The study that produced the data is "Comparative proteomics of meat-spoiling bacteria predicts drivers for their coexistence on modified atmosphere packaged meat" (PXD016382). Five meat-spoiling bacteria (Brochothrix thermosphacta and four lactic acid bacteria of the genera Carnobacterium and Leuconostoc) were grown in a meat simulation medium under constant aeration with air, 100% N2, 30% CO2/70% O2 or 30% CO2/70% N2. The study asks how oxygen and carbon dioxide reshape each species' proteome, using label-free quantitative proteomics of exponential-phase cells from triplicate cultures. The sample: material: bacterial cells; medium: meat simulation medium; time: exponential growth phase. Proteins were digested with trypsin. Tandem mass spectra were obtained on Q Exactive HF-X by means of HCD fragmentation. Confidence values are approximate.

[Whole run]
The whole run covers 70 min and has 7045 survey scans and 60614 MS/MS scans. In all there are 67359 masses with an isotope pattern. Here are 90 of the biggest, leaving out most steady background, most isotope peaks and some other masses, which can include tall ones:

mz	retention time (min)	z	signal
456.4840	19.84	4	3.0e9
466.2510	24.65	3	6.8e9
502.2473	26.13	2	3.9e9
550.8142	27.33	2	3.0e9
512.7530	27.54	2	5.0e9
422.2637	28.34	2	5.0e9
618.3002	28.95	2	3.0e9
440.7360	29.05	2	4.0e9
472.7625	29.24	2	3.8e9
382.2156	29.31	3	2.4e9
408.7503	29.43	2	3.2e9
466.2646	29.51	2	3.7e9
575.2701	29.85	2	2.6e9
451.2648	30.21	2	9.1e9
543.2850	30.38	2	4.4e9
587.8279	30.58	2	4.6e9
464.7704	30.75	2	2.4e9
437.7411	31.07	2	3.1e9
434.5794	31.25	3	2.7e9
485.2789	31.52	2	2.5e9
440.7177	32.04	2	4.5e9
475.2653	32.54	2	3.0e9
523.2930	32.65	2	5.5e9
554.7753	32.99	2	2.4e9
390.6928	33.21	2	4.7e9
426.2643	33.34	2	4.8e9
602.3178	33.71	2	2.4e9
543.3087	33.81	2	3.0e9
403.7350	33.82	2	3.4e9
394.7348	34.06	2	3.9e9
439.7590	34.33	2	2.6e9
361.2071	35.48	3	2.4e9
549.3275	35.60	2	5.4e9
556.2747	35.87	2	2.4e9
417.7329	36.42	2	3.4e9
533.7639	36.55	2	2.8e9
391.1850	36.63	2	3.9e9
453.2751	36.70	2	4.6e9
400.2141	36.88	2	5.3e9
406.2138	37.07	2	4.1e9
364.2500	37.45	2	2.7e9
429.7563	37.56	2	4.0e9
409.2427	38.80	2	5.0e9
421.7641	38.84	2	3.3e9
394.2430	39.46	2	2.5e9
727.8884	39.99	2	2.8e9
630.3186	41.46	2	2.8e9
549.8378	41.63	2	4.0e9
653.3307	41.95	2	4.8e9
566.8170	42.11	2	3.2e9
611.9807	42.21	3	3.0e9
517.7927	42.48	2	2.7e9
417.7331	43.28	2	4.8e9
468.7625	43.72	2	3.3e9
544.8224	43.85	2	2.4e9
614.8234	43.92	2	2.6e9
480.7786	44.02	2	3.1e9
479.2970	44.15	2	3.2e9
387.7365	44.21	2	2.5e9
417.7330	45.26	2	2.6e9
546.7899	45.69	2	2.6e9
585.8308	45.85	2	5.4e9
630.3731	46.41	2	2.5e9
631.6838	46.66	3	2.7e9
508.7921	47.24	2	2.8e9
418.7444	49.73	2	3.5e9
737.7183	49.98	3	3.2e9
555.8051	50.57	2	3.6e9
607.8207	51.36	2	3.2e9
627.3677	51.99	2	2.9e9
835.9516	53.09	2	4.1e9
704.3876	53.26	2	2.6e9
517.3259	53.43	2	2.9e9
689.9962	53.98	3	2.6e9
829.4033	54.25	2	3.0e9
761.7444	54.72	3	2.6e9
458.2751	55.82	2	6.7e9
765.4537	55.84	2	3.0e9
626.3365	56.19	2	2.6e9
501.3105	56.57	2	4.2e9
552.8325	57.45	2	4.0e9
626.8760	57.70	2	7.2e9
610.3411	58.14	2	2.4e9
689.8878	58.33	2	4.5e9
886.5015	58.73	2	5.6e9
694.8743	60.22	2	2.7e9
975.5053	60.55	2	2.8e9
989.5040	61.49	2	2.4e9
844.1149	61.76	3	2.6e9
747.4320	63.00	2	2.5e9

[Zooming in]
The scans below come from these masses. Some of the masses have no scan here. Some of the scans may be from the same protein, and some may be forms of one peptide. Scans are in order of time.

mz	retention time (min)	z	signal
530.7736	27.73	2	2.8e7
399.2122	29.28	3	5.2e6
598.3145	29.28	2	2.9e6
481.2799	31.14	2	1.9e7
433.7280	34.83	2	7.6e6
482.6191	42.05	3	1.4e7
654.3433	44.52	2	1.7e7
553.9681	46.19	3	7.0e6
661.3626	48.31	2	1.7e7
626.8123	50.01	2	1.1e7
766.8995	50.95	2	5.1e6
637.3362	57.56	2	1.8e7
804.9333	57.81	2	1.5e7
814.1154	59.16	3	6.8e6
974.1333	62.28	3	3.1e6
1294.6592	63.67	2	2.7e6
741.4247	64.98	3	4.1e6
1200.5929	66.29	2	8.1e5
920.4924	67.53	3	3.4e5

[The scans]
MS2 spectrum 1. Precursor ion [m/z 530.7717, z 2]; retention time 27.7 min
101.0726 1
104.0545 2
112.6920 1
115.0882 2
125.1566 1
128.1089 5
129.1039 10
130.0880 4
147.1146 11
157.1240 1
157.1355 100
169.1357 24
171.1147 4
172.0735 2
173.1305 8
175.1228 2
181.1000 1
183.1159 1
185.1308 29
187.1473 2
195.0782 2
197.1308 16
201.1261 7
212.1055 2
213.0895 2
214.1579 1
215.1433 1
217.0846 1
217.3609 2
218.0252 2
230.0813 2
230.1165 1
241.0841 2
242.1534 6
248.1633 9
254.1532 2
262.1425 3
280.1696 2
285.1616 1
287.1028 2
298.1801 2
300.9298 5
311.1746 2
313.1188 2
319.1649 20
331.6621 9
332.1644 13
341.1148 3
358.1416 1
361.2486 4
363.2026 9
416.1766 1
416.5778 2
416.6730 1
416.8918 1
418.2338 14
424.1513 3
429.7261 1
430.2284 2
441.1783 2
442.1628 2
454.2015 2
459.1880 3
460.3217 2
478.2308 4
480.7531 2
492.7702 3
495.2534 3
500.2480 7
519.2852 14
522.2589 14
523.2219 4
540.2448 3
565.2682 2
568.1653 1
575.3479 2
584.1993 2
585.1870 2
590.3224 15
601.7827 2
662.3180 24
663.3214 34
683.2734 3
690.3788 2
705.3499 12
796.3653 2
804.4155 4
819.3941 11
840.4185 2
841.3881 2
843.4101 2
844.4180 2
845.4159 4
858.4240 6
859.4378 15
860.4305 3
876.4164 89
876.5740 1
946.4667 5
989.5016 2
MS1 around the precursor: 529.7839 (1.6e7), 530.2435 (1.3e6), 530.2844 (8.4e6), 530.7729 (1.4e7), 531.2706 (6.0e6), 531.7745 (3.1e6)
Putative IDs:
#1 ALGNDATVGDK: firm
Matched peaks: 157.1355: a2, 876.4164: y9, 185.1308: b2, 319.1649: y3, 590.3224: y6, 519.2852: y5, 418.2338: y4, 522.2589: p-17^2, 705.3499: y7, 147.1146: y1, 819.3941: y8, 129.1039: y1-18, 173.1305: internal TV-28, 201.1261: internal TV, 242.1534: b3, 171.1147: internal LG, 130.0880: y1-17, 262.1425: y2, 495.2534: y10^2, 287.1028: internal GND, 989.5016: y10, 230.0813: internal ND, 454.2015: b5-17, 172.0735: internal GN, 214.1579: a3, 358.1416: internal GNDA, 285.1616: internal LGN, 183.1159: internal TV-18

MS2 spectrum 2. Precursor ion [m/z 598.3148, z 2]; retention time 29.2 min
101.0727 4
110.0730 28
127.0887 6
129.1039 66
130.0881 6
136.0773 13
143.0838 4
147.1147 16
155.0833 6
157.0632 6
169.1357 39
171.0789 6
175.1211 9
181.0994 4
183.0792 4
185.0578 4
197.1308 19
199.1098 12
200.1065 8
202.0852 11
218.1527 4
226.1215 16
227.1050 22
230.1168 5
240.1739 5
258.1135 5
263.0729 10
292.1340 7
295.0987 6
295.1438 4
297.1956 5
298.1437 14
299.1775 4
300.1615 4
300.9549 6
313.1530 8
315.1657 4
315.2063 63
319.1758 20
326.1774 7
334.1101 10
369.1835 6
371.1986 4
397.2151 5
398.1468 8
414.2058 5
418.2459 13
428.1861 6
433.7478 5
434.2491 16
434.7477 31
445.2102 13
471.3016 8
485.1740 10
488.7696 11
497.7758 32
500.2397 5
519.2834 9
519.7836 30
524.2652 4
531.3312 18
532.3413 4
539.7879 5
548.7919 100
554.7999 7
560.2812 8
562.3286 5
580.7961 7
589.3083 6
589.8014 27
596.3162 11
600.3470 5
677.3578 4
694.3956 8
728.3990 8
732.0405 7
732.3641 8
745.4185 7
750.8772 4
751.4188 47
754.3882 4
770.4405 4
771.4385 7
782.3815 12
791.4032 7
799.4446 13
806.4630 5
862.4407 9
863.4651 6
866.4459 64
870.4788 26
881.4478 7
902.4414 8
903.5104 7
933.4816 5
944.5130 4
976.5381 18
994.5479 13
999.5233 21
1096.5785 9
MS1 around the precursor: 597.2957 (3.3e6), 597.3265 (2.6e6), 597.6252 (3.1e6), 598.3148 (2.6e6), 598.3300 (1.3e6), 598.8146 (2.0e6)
Putative IDs:
#1 SNKDGYLVGSR: firm
Matched peaks: 866.4459: y8, 751.4188: y7, 497.7758: y9^2, 589.8014: p-17^2, 319.1758: y3, 531.3312: y5, 976.5381: y9-18, 445.2102: b4, 994.5479: y9, 136.0773: immonium Y, 418.2459: y4, 488.7696: y9-18^2, 202.0852: b2, 175.1211: y1, 694.3956: y6, 313.1530: b3-17, 554.7999: y10^2, 428.1861: b4-17, 589.3083: p-18^2, 185.0578: b2-17

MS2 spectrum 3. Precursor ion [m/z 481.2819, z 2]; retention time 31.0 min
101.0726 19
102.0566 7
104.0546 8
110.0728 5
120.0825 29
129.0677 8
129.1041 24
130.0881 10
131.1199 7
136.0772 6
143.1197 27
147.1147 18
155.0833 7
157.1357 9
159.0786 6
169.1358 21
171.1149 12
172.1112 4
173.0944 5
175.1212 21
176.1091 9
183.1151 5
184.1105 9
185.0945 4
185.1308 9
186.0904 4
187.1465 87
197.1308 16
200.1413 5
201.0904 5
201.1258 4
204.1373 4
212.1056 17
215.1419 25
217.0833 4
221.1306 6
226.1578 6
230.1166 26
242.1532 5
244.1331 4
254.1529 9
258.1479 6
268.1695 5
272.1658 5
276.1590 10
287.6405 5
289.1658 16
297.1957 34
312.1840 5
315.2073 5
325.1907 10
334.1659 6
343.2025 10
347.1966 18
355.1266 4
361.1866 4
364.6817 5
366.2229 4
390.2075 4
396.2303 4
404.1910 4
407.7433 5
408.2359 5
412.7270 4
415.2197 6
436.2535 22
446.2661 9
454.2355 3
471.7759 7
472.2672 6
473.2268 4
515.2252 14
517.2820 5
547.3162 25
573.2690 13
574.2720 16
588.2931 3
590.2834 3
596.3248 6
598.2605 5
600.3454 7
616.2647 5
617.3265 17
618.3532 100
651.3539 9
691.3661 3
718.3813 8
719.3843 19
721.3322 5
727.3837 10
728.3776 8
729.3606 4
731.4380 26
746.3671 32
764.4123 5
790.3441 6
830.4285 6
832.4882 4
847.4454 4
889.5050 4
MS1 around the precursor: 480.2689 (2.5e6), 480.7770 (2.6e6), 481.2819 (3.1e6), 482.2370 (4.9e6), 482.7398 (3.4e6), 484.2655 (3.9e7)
Putative IDs:
#1 AGTIATVAEK at M+1: firm
Matched peaks: 618.3532: y6, 731.4380: y7, 230.1166: b3, 547.3162: y5, 129.1041: y1-18, 436.2535: y9-18^2, 101.0726: a2, 147.1147: y1, 347.1966: y3, 212.1056: b3-18, 130.0881: y1-17, 276.1590: y2, 343.2025: b4, 325.1907: b4-18, 446.2661: y4, 254.1529: internal GTI-18, 129.0677: b2, 471.7759: p-18^2, 600.3454: y6-18, 102.0566: immonium E, 258.1479: y2-18, 472.2672: p-17^2, 315.2073: a4, 407.7433: y8-18^2, 272.1658: internal GTI, 408.2359: y8-17^2, 832.4882: y8, 889.5050: y9, 366.2229: y7^2, 396.2303: b5-18

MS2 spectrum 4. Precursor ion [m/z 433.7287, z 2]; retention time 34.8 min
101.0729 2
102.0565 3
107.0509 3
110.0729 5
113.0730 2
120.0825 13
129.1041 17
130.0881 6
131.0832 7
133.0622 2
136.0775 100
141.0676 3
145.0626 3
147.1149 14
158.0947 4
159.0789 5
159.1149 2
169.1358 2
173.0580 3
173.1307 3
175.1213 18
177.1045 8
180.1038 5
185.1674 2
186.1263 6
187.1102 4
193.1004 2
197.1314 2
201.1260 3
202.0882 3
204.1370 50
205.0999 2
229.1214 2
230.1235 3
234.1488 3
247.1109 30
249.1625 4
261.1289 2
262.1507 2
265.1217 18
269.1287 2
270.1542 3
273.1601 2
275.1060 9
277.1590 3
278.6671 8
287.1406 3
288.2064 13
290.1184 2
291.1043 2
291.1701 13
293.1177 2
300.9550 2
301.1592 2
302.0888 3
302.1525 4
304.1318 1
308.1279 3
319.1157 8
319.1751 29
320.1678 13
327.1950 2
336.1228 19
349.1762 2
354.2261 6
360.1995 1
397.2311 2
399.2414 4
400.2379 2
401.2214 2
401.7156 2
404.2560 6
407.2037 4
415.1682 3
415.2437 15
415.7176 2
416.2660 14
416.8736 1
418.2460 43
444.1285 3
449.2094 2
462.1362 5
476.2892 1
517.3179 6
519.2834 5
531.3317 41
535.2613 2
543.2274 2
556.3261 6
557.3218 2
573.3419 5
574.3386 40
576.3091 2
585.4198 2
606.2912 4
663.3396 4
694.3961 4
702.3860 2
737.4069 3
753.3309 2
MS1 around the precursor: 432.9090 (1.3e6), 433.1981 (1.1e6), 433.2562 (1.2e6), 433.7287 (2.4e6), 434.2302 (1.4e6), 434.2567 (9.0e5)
Against scan 2, the neutral mass is about 329.17 Da lighter. Recurring here: that scan's y1, y3, y4, y5 and y6.
Putative IDs:
#1 DGYLVGSR: firm
Matched peaks: 136.0775: immonium Y, 418.2460: y4, 531.3317: y5, 319.1751: y3, 336.1228: b3, 175.1213: y1, 694.3961: y6, 158.0947: y1-17, 302.1525: y3-17, 173.0580: b2, 308.1279: a3, 145.0626: a2, 449.2094: b4, 262.1507: y2, 400.2379: y4-18, 401.2214: y4-17

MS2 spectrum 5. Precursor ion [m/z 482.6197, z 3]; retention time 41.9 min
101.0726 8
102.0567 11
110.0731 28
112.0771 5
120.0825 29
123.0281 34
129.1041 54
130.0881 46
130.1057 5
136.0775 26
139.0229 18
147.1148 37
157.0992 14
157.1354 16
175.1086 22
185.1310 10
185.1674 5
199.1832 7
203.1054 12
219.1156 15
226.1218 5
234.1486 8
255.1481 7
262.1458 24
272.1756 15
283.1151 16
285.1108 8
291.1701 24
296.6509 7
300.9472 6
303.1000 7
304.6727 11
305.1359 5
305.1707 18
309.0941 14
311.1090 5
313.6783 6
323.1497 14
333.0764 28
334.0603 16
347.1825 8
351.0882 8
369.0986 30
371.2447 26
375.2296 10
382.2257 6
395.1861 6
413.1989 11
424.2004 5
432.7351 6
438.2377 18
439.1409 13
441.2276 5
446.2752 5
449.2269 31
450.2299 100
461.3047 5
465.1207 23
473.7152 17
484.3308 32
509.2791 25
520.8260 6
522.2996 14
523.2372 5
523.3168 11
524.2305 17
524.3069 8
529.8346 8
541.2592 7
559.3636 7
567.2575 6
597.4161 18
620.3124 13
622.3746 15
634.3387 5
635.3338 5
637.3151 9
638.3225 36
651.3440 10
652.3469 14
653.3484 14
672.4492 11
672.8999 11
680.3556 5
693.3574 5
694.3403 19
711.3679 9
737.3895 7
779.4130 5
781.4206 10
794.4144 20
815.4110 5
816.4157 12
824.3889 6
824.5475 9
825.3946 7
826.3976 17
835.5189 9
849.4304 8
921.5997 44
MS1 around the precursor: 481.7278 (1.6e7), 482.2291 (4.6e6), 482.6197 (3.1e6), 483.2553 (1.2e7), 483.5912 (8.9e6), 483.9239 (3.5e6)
Putative IDs:
#1 TTGQHPGGILIVPR: firm
Matched peaks: 921.5997: y9, 484.3308: y4, 110.0731: immonium H, 371.2447: y3, 175.1086: a2, 597.4161: y5, 622.3746: y12^2, 272.1756: y2, 203.1054: b2, 672.8999: y13^2, 824.5475: y8, 849.4304: b9, 529.8346: y10^2, 101.0726: immonium Q, 255.1481: y2-17, 461.3047: y9^2

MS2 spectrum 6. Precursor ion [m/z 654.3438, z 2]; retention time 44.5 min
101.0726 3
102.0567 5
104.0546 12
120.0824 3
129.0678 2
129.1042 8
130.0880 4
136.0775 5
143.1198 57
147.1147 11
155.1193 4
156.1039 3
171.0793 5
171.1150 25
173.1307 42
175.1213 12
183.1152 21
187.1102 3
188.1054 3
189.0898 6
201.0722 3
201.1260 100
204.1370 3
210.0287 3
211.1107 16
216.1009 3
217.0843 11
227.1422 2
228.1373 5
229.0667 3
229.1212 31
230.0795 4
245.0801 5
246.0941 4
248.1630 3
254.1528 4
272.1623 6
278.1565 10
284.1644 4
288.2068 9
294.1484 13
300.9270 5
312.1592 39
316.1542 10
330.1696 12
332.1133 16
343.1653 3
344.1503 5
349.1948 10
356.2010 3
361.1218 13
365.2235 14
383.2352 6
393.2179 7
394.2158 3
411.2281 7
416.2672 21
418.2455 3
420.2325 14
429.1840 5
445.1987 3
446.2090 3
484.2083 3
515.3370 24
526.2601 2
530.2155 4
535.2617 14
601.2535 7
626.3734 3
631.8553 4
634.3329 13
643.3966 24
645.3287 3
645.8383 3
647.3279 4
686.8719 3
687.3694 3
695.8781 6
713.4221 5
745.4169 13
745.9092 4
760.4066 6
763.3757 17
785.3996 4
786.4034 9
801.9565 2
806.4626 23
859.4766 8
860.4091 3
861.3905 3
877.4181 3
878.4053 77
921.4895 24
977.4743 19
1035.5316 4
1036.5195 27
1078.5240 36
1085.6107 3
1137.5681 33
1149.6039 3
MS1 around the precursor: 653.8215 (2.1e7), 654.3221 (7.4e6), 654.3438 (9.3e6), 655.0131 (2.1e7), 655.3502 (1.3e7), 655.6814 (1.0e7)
Putative IDs:
#1 GITDDYQVQLR: firm
Matched peaks: 143.1198: a2, 1137.5681: y9, 1036.5195: y8, 171.1150: b2, 921.4895: y7, 643.3966: y5, 515.3370: y4, 806.4626: y6, 416.2672: y3, 332.1133: internal TDD, 175.1213: y1, 288.2068: y2, 272.1623: b3, 136.0775: immonium Y, 254.1528: b3-18, 484.2083: b5-18, 626.3734: y5-17, 445.1987: internal ITDD, 101.0726: immonium Q
Further peaks fit a co-eluting peptide: EVTVDEVNAAMK, charge 2, m/z 653.33; its peaks: 147.1147: y1, 229.1212: b2, 278.1565: y2, 330.1696: b3, 349.1948: y3, 420.2325: y4, 877.4181: y8

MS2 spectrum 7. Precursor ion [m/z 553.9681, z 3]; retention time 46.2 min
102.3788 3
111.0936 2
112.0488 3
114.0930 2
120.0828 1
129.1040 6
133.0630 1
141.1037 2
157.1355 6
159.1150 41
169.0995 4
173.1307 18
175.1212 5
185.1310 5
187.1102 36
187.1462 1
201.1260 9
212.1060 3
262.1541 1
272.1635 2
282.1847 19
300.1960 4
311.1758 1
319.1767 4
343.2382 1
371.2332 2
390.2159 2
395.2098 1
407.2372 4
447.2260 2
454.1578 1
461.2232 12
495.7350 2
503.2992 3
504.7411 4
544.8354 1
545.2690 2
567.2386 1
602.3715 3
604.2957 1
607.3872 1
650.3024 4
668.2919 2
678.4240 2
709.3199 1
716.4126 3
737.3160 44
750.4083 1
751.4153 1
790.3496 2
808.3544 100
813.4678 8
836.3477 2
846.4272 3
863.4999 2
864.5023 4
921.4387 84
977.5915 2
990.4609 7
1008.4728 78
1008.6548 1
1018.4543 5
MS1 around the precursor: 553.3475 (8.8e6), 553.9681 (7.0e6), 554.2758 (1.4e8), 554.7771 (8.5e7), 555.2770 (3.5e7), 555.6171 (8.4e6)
Putative IDs:
#1 KWYGDPVPNVIQSR at M+1: good
Matched peaks: 461.2232: b3-17, 813.4678: y7, 175.1212: y1, 407.2372: y7^2, 650.3024: b5, 716.4126: y6, 602.3715: y5, 846.4272: b7, 503.2992: y4, 390.2159: y3, 262.1541: y2

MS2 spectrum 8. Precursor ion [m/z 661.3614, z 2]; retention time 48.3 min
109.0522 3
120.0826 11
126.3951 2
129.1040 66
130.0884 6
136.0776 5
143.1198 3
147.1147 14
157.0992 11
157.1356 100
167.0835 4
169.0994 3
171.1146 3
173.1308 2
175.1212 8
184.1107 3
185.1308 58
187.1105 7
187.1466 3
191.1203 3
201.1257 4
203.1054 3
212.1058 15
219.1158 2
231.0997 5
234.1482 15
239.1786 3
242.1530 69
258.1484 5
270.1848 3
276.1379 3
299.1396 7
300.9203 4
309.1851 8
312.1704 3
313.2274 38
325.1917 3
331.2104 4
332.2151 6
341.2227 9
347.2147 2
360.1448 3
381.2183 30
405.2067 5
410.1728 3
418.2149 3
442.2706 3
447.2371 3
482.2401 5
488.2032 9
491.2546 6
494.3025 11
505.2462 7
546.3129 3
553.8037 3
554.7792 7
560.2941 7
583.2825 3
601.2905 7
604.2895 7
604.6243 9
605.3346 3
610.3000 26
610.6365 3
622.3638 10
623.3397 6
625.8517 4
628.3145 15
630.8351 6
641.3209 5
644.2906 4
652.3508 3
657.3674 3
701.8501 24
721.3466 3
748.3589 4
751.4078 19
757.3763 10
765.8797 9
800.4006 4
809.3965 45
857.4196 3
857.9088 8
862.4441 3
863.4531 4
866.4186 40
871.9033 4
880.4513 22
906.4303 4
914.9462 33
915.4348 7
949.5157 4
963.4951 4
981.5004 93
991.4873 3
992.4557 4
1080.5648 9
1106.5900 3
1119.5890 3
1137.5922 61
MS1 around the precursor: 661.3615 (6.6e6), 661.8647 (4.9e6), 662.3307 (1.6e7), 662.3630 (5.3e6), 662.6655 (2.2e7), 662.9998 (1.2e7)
Putative IDs:
#1 ALGVTEEQIFSK: firm
Matched peaks: 157.1356: a2, 981.5004: y8, 242.1530: b3, 129.1040: y1-18, 1137.5922: y10, 185.1308: b2, 313.2274: a4, 381.2183: y3, 880.4513: y7, 751.4078: y6, 234.1482: y2, 147.1147: y1, 157.0992: internal GV, 494.3025: y4, 120.0826: immonium F, 622.3638: y5, 1080.5648: y9, 341.2227: b4, 488.2032: internal TEEQ, 560.2941: y10-18^2, 491.2546: y8^2, 130.0884: y1-17, 231.0997: internal TE, 258.1484: internal GVT, 201.1257: internal VT, 963.4951: y8-18, 862.4441: y7-18, 1119.5890: y10-18, 143.1198: internal LG-28, 270.1848: internal LGV, 171.1146: internal LG, 360.1448: internal TEE, 605.3346: y5-17, 442.2706: b5, 203.1054: internal TE-28, 652.3508: p-18^2, 173.1308: internal VT-28

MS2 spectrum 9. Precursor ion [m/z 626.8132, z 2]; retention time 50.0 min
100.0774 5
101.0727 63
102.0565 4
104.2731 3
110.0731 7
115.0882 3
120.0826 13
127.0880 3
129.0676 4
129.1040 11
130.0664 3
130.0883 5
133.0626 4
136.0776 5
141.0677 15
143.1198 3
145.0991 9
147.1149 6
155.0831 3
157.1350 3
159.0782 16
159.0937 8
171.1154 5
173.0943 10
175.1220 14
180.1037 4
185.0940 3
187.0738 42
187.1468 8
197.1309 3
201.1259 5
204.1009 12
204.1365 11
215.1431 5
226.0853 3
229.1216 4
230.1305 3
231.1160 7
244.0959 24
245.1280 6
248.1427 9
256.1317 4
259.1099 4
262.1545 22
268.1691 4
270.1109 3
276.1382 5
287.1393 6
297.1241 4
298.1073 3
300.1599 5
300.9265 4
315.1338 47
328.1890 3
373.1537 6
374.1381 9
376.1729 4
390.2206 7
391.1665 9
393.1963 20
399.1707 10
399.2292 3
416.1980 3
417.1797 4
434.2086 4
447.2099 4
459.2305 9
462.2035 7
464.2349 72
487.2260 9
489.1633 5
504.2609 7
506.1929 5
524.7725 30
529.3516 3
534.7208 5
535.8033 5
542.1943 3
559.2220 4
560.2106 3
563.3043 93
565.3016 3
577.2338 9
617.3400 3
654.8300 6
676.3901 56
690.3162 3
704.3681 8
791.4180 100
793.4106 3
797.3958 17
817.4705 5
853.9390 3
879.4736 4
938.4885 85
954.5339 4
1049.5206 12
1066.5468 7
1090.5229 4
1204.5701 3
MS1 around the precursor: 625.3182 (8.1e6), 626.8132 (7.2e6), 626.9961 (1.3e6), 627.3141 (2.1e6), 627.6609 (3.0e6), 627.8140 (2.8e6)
Putative IDs:
#1 ADQFDIVAMSR: firm
Matched peaks: 791.4180: y7, 563.3043: y5, 938.4885: y8, 464.2349: y4, 101.0727: immonium Q, 676.3901: y6, 315.1338: b3, 187.0738: b2, 524.7725: y9-18^2, 244.0959: internal DQ, 262.1545: y2, 393.1963: y3, 159.0782: a2, 175.1220: y1, 120.0826: immonium F, 1049.5206: y9-17, 391.1665: internal DQF, 577.2338: b5, 248.1427: internal QF-28, 1066.5468: y9, 462.2035: b4, 245.1280: y2-17, 287.1393: a3, 276.1382: internal QF, 171.1154: internal VA, 201.1259: internal DI-28, 506.1929: internal DQFD, 434.2086: a4, 447.2099: y4-17, 297.1241: b3-18, 376.1729: y3-17, 559.2220: b5-18, 229.1216: internal DI, 298.1073: b3-17, 143.1198: internal VA-28, 560.2106: b5-17, 399.2292: internal DIVA, 690.3162: b6, 328.1890: internal DIV

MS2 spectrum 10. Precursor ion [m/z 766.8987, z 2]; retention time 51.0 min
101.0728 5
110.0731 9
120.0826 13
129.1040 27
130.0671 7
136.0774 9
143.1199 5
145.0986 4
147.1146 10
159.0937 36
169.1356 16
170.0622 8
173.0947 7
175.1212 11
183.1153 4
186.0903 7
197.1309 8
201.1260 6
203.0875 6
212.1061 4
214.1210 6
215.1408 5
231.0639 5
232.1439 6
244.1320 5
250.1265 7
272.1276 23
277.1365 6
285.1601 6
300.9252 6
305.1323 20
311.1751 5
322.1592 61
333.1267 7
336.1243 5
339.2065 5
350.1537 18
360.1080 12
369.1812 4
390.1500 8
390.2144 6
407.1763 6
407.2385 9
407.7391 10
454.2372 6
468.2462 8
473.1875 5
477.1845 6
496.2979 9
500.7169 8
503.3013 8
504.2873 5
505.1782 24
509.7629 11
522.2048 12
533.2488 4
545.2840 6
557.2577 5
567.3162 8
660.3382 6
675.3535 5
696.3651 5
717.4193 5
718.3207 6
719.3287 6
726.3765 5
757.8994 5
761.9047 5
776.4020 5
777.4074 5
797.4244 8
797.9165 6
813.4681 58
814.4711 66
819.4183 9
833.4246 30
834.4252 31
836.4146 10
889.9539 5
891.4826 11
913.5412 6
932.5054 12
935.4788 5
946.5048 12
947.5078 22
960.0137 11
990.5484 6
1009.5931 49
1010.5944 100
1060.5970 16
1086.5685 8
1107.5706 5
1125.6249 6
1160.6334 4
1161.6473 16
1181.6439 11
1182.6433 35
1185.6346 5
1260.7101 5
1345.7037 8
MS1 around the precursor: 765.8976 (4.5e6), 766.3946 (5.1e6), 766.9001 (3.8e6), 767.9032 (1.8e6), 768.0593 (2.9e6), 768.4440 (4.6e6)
Putative IDs:
#1 WYGDPVPNVIQSR at M+2: firm
Matched peaks: 1010.5944: y9 13C, 814.4711: y7 13C, 322.1592: a2, 813.4681: y7, 1009.5931: y9, 159.0937: immonium W, 1182.6433: y11 13C, 350.1537: b2, 522.2048: b4, 175.1212: y1, 1181.6439: y11, 407.7391: y7^2 13C, 136.0774: immonium Y, 496.2979: y9-18^2, 407.2385: y7^2, 503.3013: y4, 390.2144: y3, 407.1763: b3, 311.1751: internal VPN, 336.1243: internal YGD, 101.0728: immonium Q, 369.1812: internal GDPV

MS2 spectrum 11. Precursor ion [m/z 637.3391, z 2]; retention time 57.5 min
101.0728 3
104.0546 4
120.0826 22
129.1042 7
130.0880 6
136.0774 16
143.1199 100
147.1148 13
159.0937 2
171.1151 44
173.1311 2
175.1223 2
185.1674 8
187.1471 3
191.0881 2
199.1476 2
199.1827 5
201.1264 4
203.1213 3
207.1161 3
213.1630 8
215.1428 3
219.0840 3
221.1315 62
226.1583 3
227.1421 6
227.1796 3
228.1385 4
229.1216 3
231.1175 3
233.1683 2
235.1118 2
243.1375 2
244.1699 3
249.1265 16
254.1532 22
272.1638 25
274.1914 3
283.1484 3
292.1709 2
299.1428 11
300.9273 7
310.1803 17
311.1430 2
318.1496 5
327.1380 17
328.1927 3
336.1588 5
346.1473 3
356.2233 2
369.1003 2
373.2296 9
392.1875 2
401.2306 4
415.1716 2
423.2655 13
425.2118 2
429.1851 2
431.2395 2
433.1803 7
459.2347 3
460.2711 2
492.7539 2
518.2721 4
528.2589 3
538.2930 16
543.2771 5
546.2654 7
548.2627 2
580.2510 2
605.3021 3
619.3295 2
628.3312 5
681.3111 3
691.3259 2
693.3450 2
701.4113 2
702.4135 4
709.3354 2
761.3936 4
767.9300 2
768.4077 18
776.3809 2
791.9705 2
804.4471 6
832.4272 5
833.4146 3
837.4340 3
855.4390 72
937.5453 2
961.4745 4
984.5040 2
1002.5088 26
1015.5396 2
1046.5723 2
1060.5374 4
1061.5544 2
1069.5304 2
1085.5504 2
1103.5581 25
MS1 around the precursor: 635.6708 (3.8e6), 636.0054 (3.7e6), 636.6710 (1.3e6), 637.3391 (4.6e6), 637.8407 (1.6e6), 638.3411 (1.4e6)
Putative IDs:
#1 GITFSMVDLYK: firm
Matched peaks: 143.1199: a2, 855.4390: y7, 221.1315: internal TF-28, 171.1151: b2, 1002.5088: y8, 1103.5581: y9, 272.1638: b3, 254.1532: b3-18, 120.0826: immonium F, 768.4077: y6, 310.1803: y2, 538.2930: y4, 249.1265: internal TF, 136.0774: immonium Y, 147.1148: y1, 423.2655: y3, 129.1042: y1-18, 433.1803: internal SMVD, 130.0880: y1-17, 628.3312: p-18^2, 318.1496: internal SMV, 543.2771: y9-18^2, 336.1588: internal TFS, 201.1264: internal DL-28, 104.0546: immonium M, 346.1473: internal MVD, 219.0840: internal SM, 215.1428: internal IT, 229.1216: internal DL, 187.1471: internal IT-28, 328.1927: internal VDL, 837.4340: y7-18, 459.2347: internal MVDL, 231.1175: internal MV, 207.1161: internal FS-28, 244.1699: a3, 235.1118: internal FS, 984.5040: y8-18, 492.7539: y8-18^2, 1085.5504: y9-18, 292.1709: y2-18, 191.0881: internal SM-28, 392.1875: internal DLY

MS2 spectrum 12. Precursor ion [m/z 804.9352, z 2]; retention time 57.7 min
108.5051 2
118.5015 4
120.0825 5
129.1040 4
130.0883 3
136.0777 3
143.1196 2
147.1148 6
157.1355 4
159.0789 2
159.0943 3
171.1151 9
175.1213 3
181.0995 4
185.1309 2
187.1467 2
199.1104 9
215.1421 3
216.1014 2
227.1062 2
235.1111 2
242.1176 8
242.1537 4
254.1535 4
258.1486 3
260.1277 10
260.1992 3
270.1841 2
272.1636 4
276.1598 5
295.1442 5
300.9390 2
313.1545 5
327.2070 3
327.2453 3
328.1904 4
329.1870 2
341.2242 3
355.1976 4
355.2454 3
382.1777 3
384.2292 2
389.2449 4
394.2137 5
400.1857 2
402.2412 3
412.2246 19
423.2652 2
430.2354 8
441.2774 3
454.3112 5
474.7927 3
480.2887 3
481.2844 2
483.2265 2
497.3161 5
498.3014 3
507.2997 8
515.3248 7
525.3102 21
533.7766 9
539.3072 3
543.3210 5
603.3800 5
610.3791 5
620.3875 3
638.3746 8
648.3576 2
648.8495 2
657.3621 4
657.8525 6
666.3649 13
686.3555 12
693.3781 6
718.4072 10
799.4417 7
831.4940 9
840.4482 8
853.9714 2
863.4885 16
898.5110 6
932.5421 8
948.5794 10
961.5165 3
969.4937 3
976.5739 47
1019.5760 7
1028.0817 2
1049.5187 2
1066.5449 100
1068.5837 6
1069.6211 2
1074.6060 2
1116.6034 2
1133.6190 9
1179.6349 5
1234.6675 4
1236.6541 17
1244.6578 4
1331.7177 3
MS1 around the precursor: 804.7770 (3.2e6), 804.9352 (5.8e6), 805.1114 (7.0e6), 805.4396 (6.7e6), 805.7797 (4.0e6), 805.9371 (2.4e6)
Putative IDs:
#1 TGTLGLPEFGTNFVR: firm
Matched peaks: 1066.5449: y9, 525.3102: b6-18, 412.2246: b5-18, 1236.6541: y11, 666.3649: y12-18^2, 260.1277: b3, 533.7766: y9^2, 242.1176: b3-18, 840.4482: y7, 430.2354: b5, 515.3248: a6, 693.3781: y6, 120.0825: immonium F, 1179.6349: y10, 543.3210: b6, 272.1636: internal GTL, 254.1535: internal GTL-18, 969.4937: y8, 175.1213: y1, 1331.7177: y12-18, 402.2412: a5, 1049.5187: y9-17, 329.1870: internal GTLG, 159.0789: b2

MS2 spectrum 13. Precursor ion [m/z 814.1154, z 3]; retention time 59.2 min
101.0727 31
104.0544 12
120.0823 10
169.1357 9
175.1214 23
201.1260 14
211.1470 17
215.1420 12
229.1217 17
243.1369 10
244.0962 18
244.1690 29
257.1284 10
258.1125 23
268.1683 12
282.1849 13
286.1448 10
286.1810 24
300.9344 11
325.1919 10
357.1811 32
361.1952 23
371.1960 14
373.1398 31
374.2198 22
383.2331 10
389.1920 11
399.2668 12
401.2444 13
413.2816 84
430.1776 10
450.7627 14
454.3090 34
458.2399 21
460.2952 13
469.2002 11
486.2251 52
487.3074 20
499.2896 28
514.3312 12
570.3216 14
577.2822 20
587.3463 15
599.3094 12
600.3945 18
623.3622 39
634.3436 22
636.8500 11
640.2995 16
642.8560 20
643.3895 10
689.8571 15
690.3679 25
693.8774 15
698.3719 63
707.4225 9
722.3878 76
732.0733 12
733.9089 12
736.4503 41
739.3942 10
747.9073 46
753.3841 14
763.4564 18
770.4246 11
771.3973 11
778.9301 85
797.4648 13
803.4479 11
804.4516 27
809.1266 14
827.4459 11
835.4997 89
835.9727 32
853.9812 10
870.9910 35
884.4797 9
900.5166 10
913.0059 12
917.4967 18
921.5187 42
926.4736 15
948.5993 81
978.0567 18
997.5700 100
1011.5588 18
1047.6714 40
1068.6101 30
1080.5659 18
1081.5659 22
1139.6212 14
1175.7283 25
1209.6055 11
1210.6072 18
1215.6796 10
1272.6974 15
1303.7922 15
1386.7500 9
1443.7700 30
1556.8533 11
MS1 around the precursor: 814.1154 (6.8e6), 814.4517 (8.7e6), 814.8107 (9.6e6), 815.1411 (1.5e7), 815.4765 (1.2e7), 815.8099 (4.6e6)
Putative IDs:
#1 IDQELTAIIGNGFAPHYIIAQR: firm
Matched peaks: 997.5700: b9, 778.9301: y14^2, 722.3878: y13^2, 486.2251: b4, 921.5187: y17^2, 870.9910: y16^2, 357.1811: b3, 101.0727: immonium Q, 373.1398: internal DQE, 1068.6101: y9, 1443.7700: b14, 499.2896: y8^2, 286.1810: internal LTA, 175.1214: y1, 374.2198: y3, 487.3074: y4, 600.3945: y5, 978.0567: y18^2, 763.4564: y6, 229.1217: b2, 693.8774: y12^2, 1272.6974: y11, 201.1260: a2, 450.7627: y7^2, 371.1960: internal QEL, 753.3841: b7-18, 399.2668: internal LTAI, 268.1683: internal LTA-18, 599.3094: b5, 913.0059: y17-17^2, 469.2002: b4-17, 770.4246: y14-17^2, 636.8500: y11^2, 771.3973: b7, 1556.8533: y14, 900.5166: y7, 120.0823: immonium F, 1215.6796: y10, 884.4797: b8, 1386.7500: y12

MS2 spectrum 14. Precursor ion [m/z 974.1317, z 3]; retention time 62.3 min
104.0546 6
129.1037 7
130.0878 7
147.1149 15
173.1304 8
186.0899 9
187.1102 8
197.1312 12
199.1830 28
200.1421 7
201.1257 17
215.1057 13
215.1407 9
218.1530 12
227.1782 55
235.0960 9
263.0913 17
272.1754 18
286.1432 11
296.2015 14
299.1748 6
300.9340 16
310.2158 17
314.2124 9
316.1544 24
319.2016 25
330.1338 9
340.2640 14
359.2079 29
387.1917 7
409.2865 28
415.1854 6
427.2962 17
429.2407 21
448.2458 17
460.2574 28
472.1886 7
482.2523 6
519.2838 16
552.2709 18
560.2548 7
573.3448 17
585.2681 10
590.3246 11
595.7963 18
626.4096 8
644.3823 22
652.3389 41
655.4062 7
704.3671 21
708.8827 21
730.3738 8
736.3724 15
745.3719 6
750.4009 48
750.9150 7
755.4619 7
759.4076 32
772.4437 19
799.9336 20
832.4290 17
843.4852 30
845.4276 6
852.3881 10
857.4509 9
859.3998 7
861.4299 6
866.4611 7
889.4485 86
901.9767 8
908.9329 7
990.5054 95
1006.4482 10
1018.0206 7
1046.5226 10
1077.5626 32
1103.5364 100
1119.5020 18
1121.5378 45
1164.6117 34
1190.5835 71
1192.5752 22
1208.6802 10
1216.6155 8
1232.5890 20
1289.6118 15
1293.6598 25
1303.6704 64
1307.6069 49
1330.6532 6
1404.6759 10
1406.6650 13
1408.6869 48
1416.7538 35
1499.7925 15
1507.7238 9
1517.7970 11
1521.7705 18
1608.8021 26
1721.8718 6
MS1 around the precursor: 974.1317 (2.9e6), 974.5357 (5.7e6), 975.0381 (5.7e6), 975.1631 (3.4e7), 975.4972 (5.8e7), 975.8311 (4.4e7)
Putative IDs:
#1 ADPNHPNEMLIGDGQNIPFETFMGFK at M+1: good
Matched peaks: 1103.5364: y9, 1232.5890: b11, 1119.5020: b10, 552.2709: y9^2, 1289.6118: b12, 147.1149: y1, 852.3881: b16^2, 730.3738: y6, 1216.6155: y10, 560.2548: b10^2, 130.0878: y1-17, 129.1037: y1-18, 908.9329: b17^2, 1330.6532: y11, 104.0546: immonium M, 482.2523: y4

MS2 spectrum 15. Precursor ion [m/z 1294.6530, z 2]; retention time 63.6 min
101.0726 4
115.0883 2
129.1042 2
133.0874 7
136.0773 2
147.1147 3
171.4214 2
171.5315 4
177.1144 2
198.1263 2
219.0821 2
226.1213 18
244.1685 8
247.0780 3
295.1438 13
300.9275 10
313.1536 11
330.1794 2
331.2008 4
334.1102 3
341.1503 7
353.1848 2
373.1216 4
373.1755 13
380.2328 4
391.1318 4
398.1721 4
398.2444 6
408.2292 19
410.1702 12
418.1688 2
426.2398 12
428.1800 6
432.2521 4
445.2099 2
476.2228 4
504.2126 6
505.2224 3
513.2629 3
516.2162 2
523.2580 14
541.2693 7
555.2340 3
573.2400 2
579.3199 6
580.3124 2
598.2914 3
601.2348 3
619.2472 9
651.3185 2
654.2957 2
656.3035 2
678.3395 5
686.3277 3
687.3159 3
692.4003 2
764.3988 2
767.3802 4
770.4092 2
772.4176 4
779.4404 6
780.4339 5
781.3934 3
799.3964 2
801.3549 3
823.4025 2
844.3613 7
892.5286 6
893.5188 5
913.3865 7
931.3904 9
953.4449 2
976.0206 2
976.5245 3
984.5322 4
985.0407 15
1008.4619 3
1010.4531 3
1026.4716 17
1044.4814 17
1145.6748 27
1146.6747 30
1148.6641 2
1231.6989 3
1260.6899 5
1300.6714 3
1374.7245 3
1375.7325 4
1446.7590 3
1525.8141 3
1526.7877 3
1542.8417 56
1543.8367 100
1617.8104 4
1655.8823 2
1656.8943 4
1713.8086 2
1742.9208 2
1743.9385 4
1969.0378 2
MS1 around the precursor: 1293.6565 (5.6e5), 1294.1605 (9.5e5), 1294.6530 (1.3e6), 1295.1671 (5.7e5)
Putative IDs:
#1 DMSGIDPQSIPAN[Deamidated]DPGVLSLFTSPK at M+1: good
Matched peaks: 1543.8367: y15, 1146.6747: y11 13C, 1145.6748: y11, 1026.4716: b10-18, 1044.4814: b10, 985.0407: y19^2, 295.1438: internal PQS-18, 373.1755: internal SGID, 426.2398: internal PQSI, 313.1536: internal PQS, 931.3904: b9, 619.2472: b6, 244.1685: y2, 844.3613: b8, 913.3865: b9-18, 341.1503: internal DPQ, 579.3199: y5, 892.5286: y8, 504.2126: b5, 779.4404: y7, 428.1800: internal DPQS, 1260.6899: y12, 391.1318: b4, 1375.7325: y13, 476.2228: a5, 1743.9385: y17, 373.1216: b4-18, 1656.8943: y16, 101.0726: immonium Q, 432.2521: y4, 331.2008: y3, 772.4176: y15^2, 247.0780: b2, 334.1102: b3, 1525.8141: y15-18, 601.2348: b6-18, 1526.7877: y15-17, 976.5245: y19-17^2, 147.1147: y1, 1446.7590: y14, 1969.0378: y19, 976.0206: y19-18^2, 219.0821: a2, 692.4003: y6, 129.1042: y1-18

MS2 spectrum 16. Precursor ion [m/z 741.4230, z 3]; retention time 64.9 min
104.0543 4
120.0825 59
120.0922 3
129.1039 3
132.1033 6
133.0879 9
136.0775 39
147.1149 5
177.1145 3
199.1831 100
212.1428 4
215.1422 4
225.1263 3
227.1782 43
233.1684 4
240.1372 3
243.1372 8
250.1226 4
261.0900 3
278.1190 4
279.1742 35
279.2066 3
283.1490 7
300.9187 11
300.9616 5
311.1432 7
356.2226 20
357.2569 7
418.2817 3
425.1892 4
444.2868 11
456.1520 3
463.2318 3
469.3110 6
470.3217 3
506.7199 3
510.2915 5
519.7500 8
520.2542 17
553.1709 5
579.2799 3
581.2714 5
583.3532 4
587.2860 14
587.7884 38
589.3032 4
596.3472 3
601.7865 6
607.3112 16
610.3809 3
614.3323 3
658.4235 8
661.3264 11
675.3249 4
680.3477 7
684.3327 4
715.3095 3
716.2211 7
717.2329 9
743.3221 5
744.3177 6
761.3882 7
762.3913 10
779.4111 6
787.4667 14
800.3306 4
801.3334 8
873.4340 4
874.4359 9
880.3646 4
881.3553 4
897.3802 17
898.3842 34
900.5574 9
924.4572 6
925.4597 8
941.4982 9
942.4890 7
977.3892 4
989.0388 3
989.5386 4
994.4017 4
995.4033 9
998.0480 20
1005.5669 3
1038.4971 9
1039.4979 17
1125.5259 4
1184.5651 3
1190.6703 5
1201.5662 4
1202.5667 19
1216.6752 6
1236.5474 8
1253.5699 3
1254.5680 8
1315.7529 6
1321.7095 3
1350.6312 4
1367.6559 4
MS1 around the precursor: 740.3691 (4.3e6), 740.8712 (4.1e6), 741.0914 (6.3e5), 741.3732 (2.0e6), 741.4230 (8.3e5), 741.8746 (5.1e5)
Putative IDs:
#1 LIIDNTHVVANMLETISPLK at M+1: firm
Matched peaks: 199.1831: a2, 227.1782: b2, 998.0480: y18^2, 787.4667: y7, 444.2868: y4, 900.5574: y8, 941.4982: y17^2, 658.4235: y6, 357.2569: y3, 1216.6752: y11, 1315.7529: y12, 147.1149: y1, 1190.6703: b11, 989.5386: y18-17^2, 104.0543: immonium M, 1321.7095: b12, 989.0388: y18-18^2, 129.1039: y1-18

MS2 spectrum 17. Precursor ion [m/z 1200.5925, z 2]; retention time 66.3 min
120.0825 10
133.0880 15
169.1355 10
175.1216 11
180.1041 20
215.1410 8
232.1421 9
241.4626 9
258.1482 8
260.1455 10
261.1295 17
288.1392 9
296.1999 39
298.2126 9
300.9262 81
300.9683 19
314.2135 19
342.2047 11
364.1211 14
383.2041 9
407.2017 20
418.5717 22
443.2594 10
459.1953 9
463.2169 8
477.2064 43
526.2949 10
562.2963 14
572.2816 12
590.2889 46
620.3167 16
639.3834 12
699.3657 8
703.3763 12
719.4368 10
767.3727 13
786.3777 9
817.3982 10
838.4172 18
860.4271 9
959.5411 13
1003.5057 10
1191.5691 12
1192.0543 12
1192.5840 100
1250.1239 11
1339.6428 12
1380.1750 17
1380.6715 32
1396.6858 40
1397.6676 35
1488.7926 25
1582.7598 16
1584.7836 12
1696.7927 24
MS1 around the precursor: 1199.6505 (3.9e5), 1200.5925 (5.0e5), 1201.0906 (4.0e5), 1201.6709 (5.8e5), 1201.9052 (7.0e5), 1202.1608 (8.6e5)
Putative IDs:
#1 IM[Oxidation]TDLINWGFPAADAFNVMEK at M+1: firm
Matched peaks: 1192.5840: y11, 590.2889: b5, 477.2064: b4, 1396.6858: y13, 1696.7927: y15, 407.2017: y3, 838.4172: y7, 261.1295: b2, 620.3167: y5, 1582.7598: y14, 562.2963: a5, 364.1211: internal M[Oxidation]TD, 767.3727: y6, 703.3763: b6, 1339.6428: y12, 572.2816: b5-18, 1191.5691: p-17^2, 342.2047: internal DLI, 526.2949: b5-64, 120.0825: immonium F, 1003.5057: b8, 817.3982: b7, 459.1953: b4-18, 258.1482: y2-18

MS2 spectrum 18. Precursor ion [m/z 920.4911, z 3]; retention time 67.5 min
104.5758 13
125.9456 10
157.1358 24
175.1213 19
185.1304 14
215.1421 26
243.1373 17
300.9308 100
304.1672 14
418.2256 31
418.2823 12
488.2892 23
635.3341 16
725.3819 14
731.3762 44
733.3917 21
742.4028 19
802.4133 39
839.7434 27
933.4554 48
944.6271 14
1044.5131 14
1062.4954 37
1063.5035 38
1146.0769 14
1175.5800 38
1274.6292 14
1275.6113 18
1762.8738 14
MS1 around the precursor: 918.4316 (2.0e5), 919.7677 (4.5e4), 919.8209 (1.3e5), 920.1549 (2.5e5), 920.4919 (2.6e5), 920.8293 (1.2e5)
Putative IDs:
#1 ALGNDATVGDKNLLTVLEMANEALER at M+2: good
Matched peaks: 933.4554: y8, 731.3762: y6, 802.4133: y7, 1063.5035: y9 13C, 1175.5800: y10, 1062.4954: y9, 215.1421: internal LT, 157.1358: a2, 488.2892: y4, 733.3917: b15-18^2, 742.4028: b15^2, 175.1213: y1, 243.1373: internal LE, 635.3341: b13^2, 304.1672: y2, 185.1304: b2

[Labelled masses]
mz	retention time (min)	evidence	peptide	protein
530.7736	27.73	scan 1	ALGNDATVGDK	polC
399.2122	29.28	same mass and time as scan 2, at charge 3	SNKDGYLVGSR	polC
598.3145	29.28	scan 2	SNKDGYLVGSR	polC
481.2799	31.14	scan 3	AGTIATVAEK at M+1	polC
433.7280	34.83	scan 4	DGYLVGSR	polC
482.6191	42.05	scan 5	TTGQHPGGILIVPR	polC
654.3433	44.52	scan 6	GITDDYQVQLR	polC
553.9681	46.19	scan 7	KWYGDPVPNVIQSR at M+1	polC
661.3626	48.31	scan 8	ALGVTEEQIFSK	polC
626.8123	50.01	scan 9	ADQFDIVAMSR	polC
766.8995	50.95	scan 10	WYGDPVPNVIQSR at M+2	polC
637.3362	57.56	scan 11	GITFSMVDLYK	polC
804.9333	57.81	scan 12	TGTLGLPEFGTNFVR	polC
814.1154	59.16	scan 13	IDQELTAIIGNGFAPHYIIAQR	polC
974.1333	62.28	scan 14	ADPNHPNEMLIGDGQNIPFETFMGFK at M+1	polC
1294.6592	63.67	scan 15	DMSGIDPQSIPAN[Deamidated]DPGVLSLFTSPK at M+1	polC
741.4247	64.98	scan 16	LIIDNTHVVANMLETISPLK at M+1	polC
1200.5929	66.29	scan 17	IM[Oxidation]TDLINWGFPAADAFNVMEK at M+1	polC
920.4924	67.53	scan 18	ALGNDATVGDKNLLTVLEMANEALER at M+2	polC

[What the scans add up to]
- Scans 1, 2, 3, 4, 5, 6, 7, 8, 9, 10, 11, 12, 13, 14, 15, 16, 17 and 18: 18 peptides of DNA polymerase III PolC-type (polC, A0A9Q3SYX5). These scans cover residues 789-808, 833-868, 873-883, 933-958, 993-1002, 1037-1050, 1104-1155, 1207-1227, 1233-1243, 1297-1307 and 1321-1357 of its 1437 residues.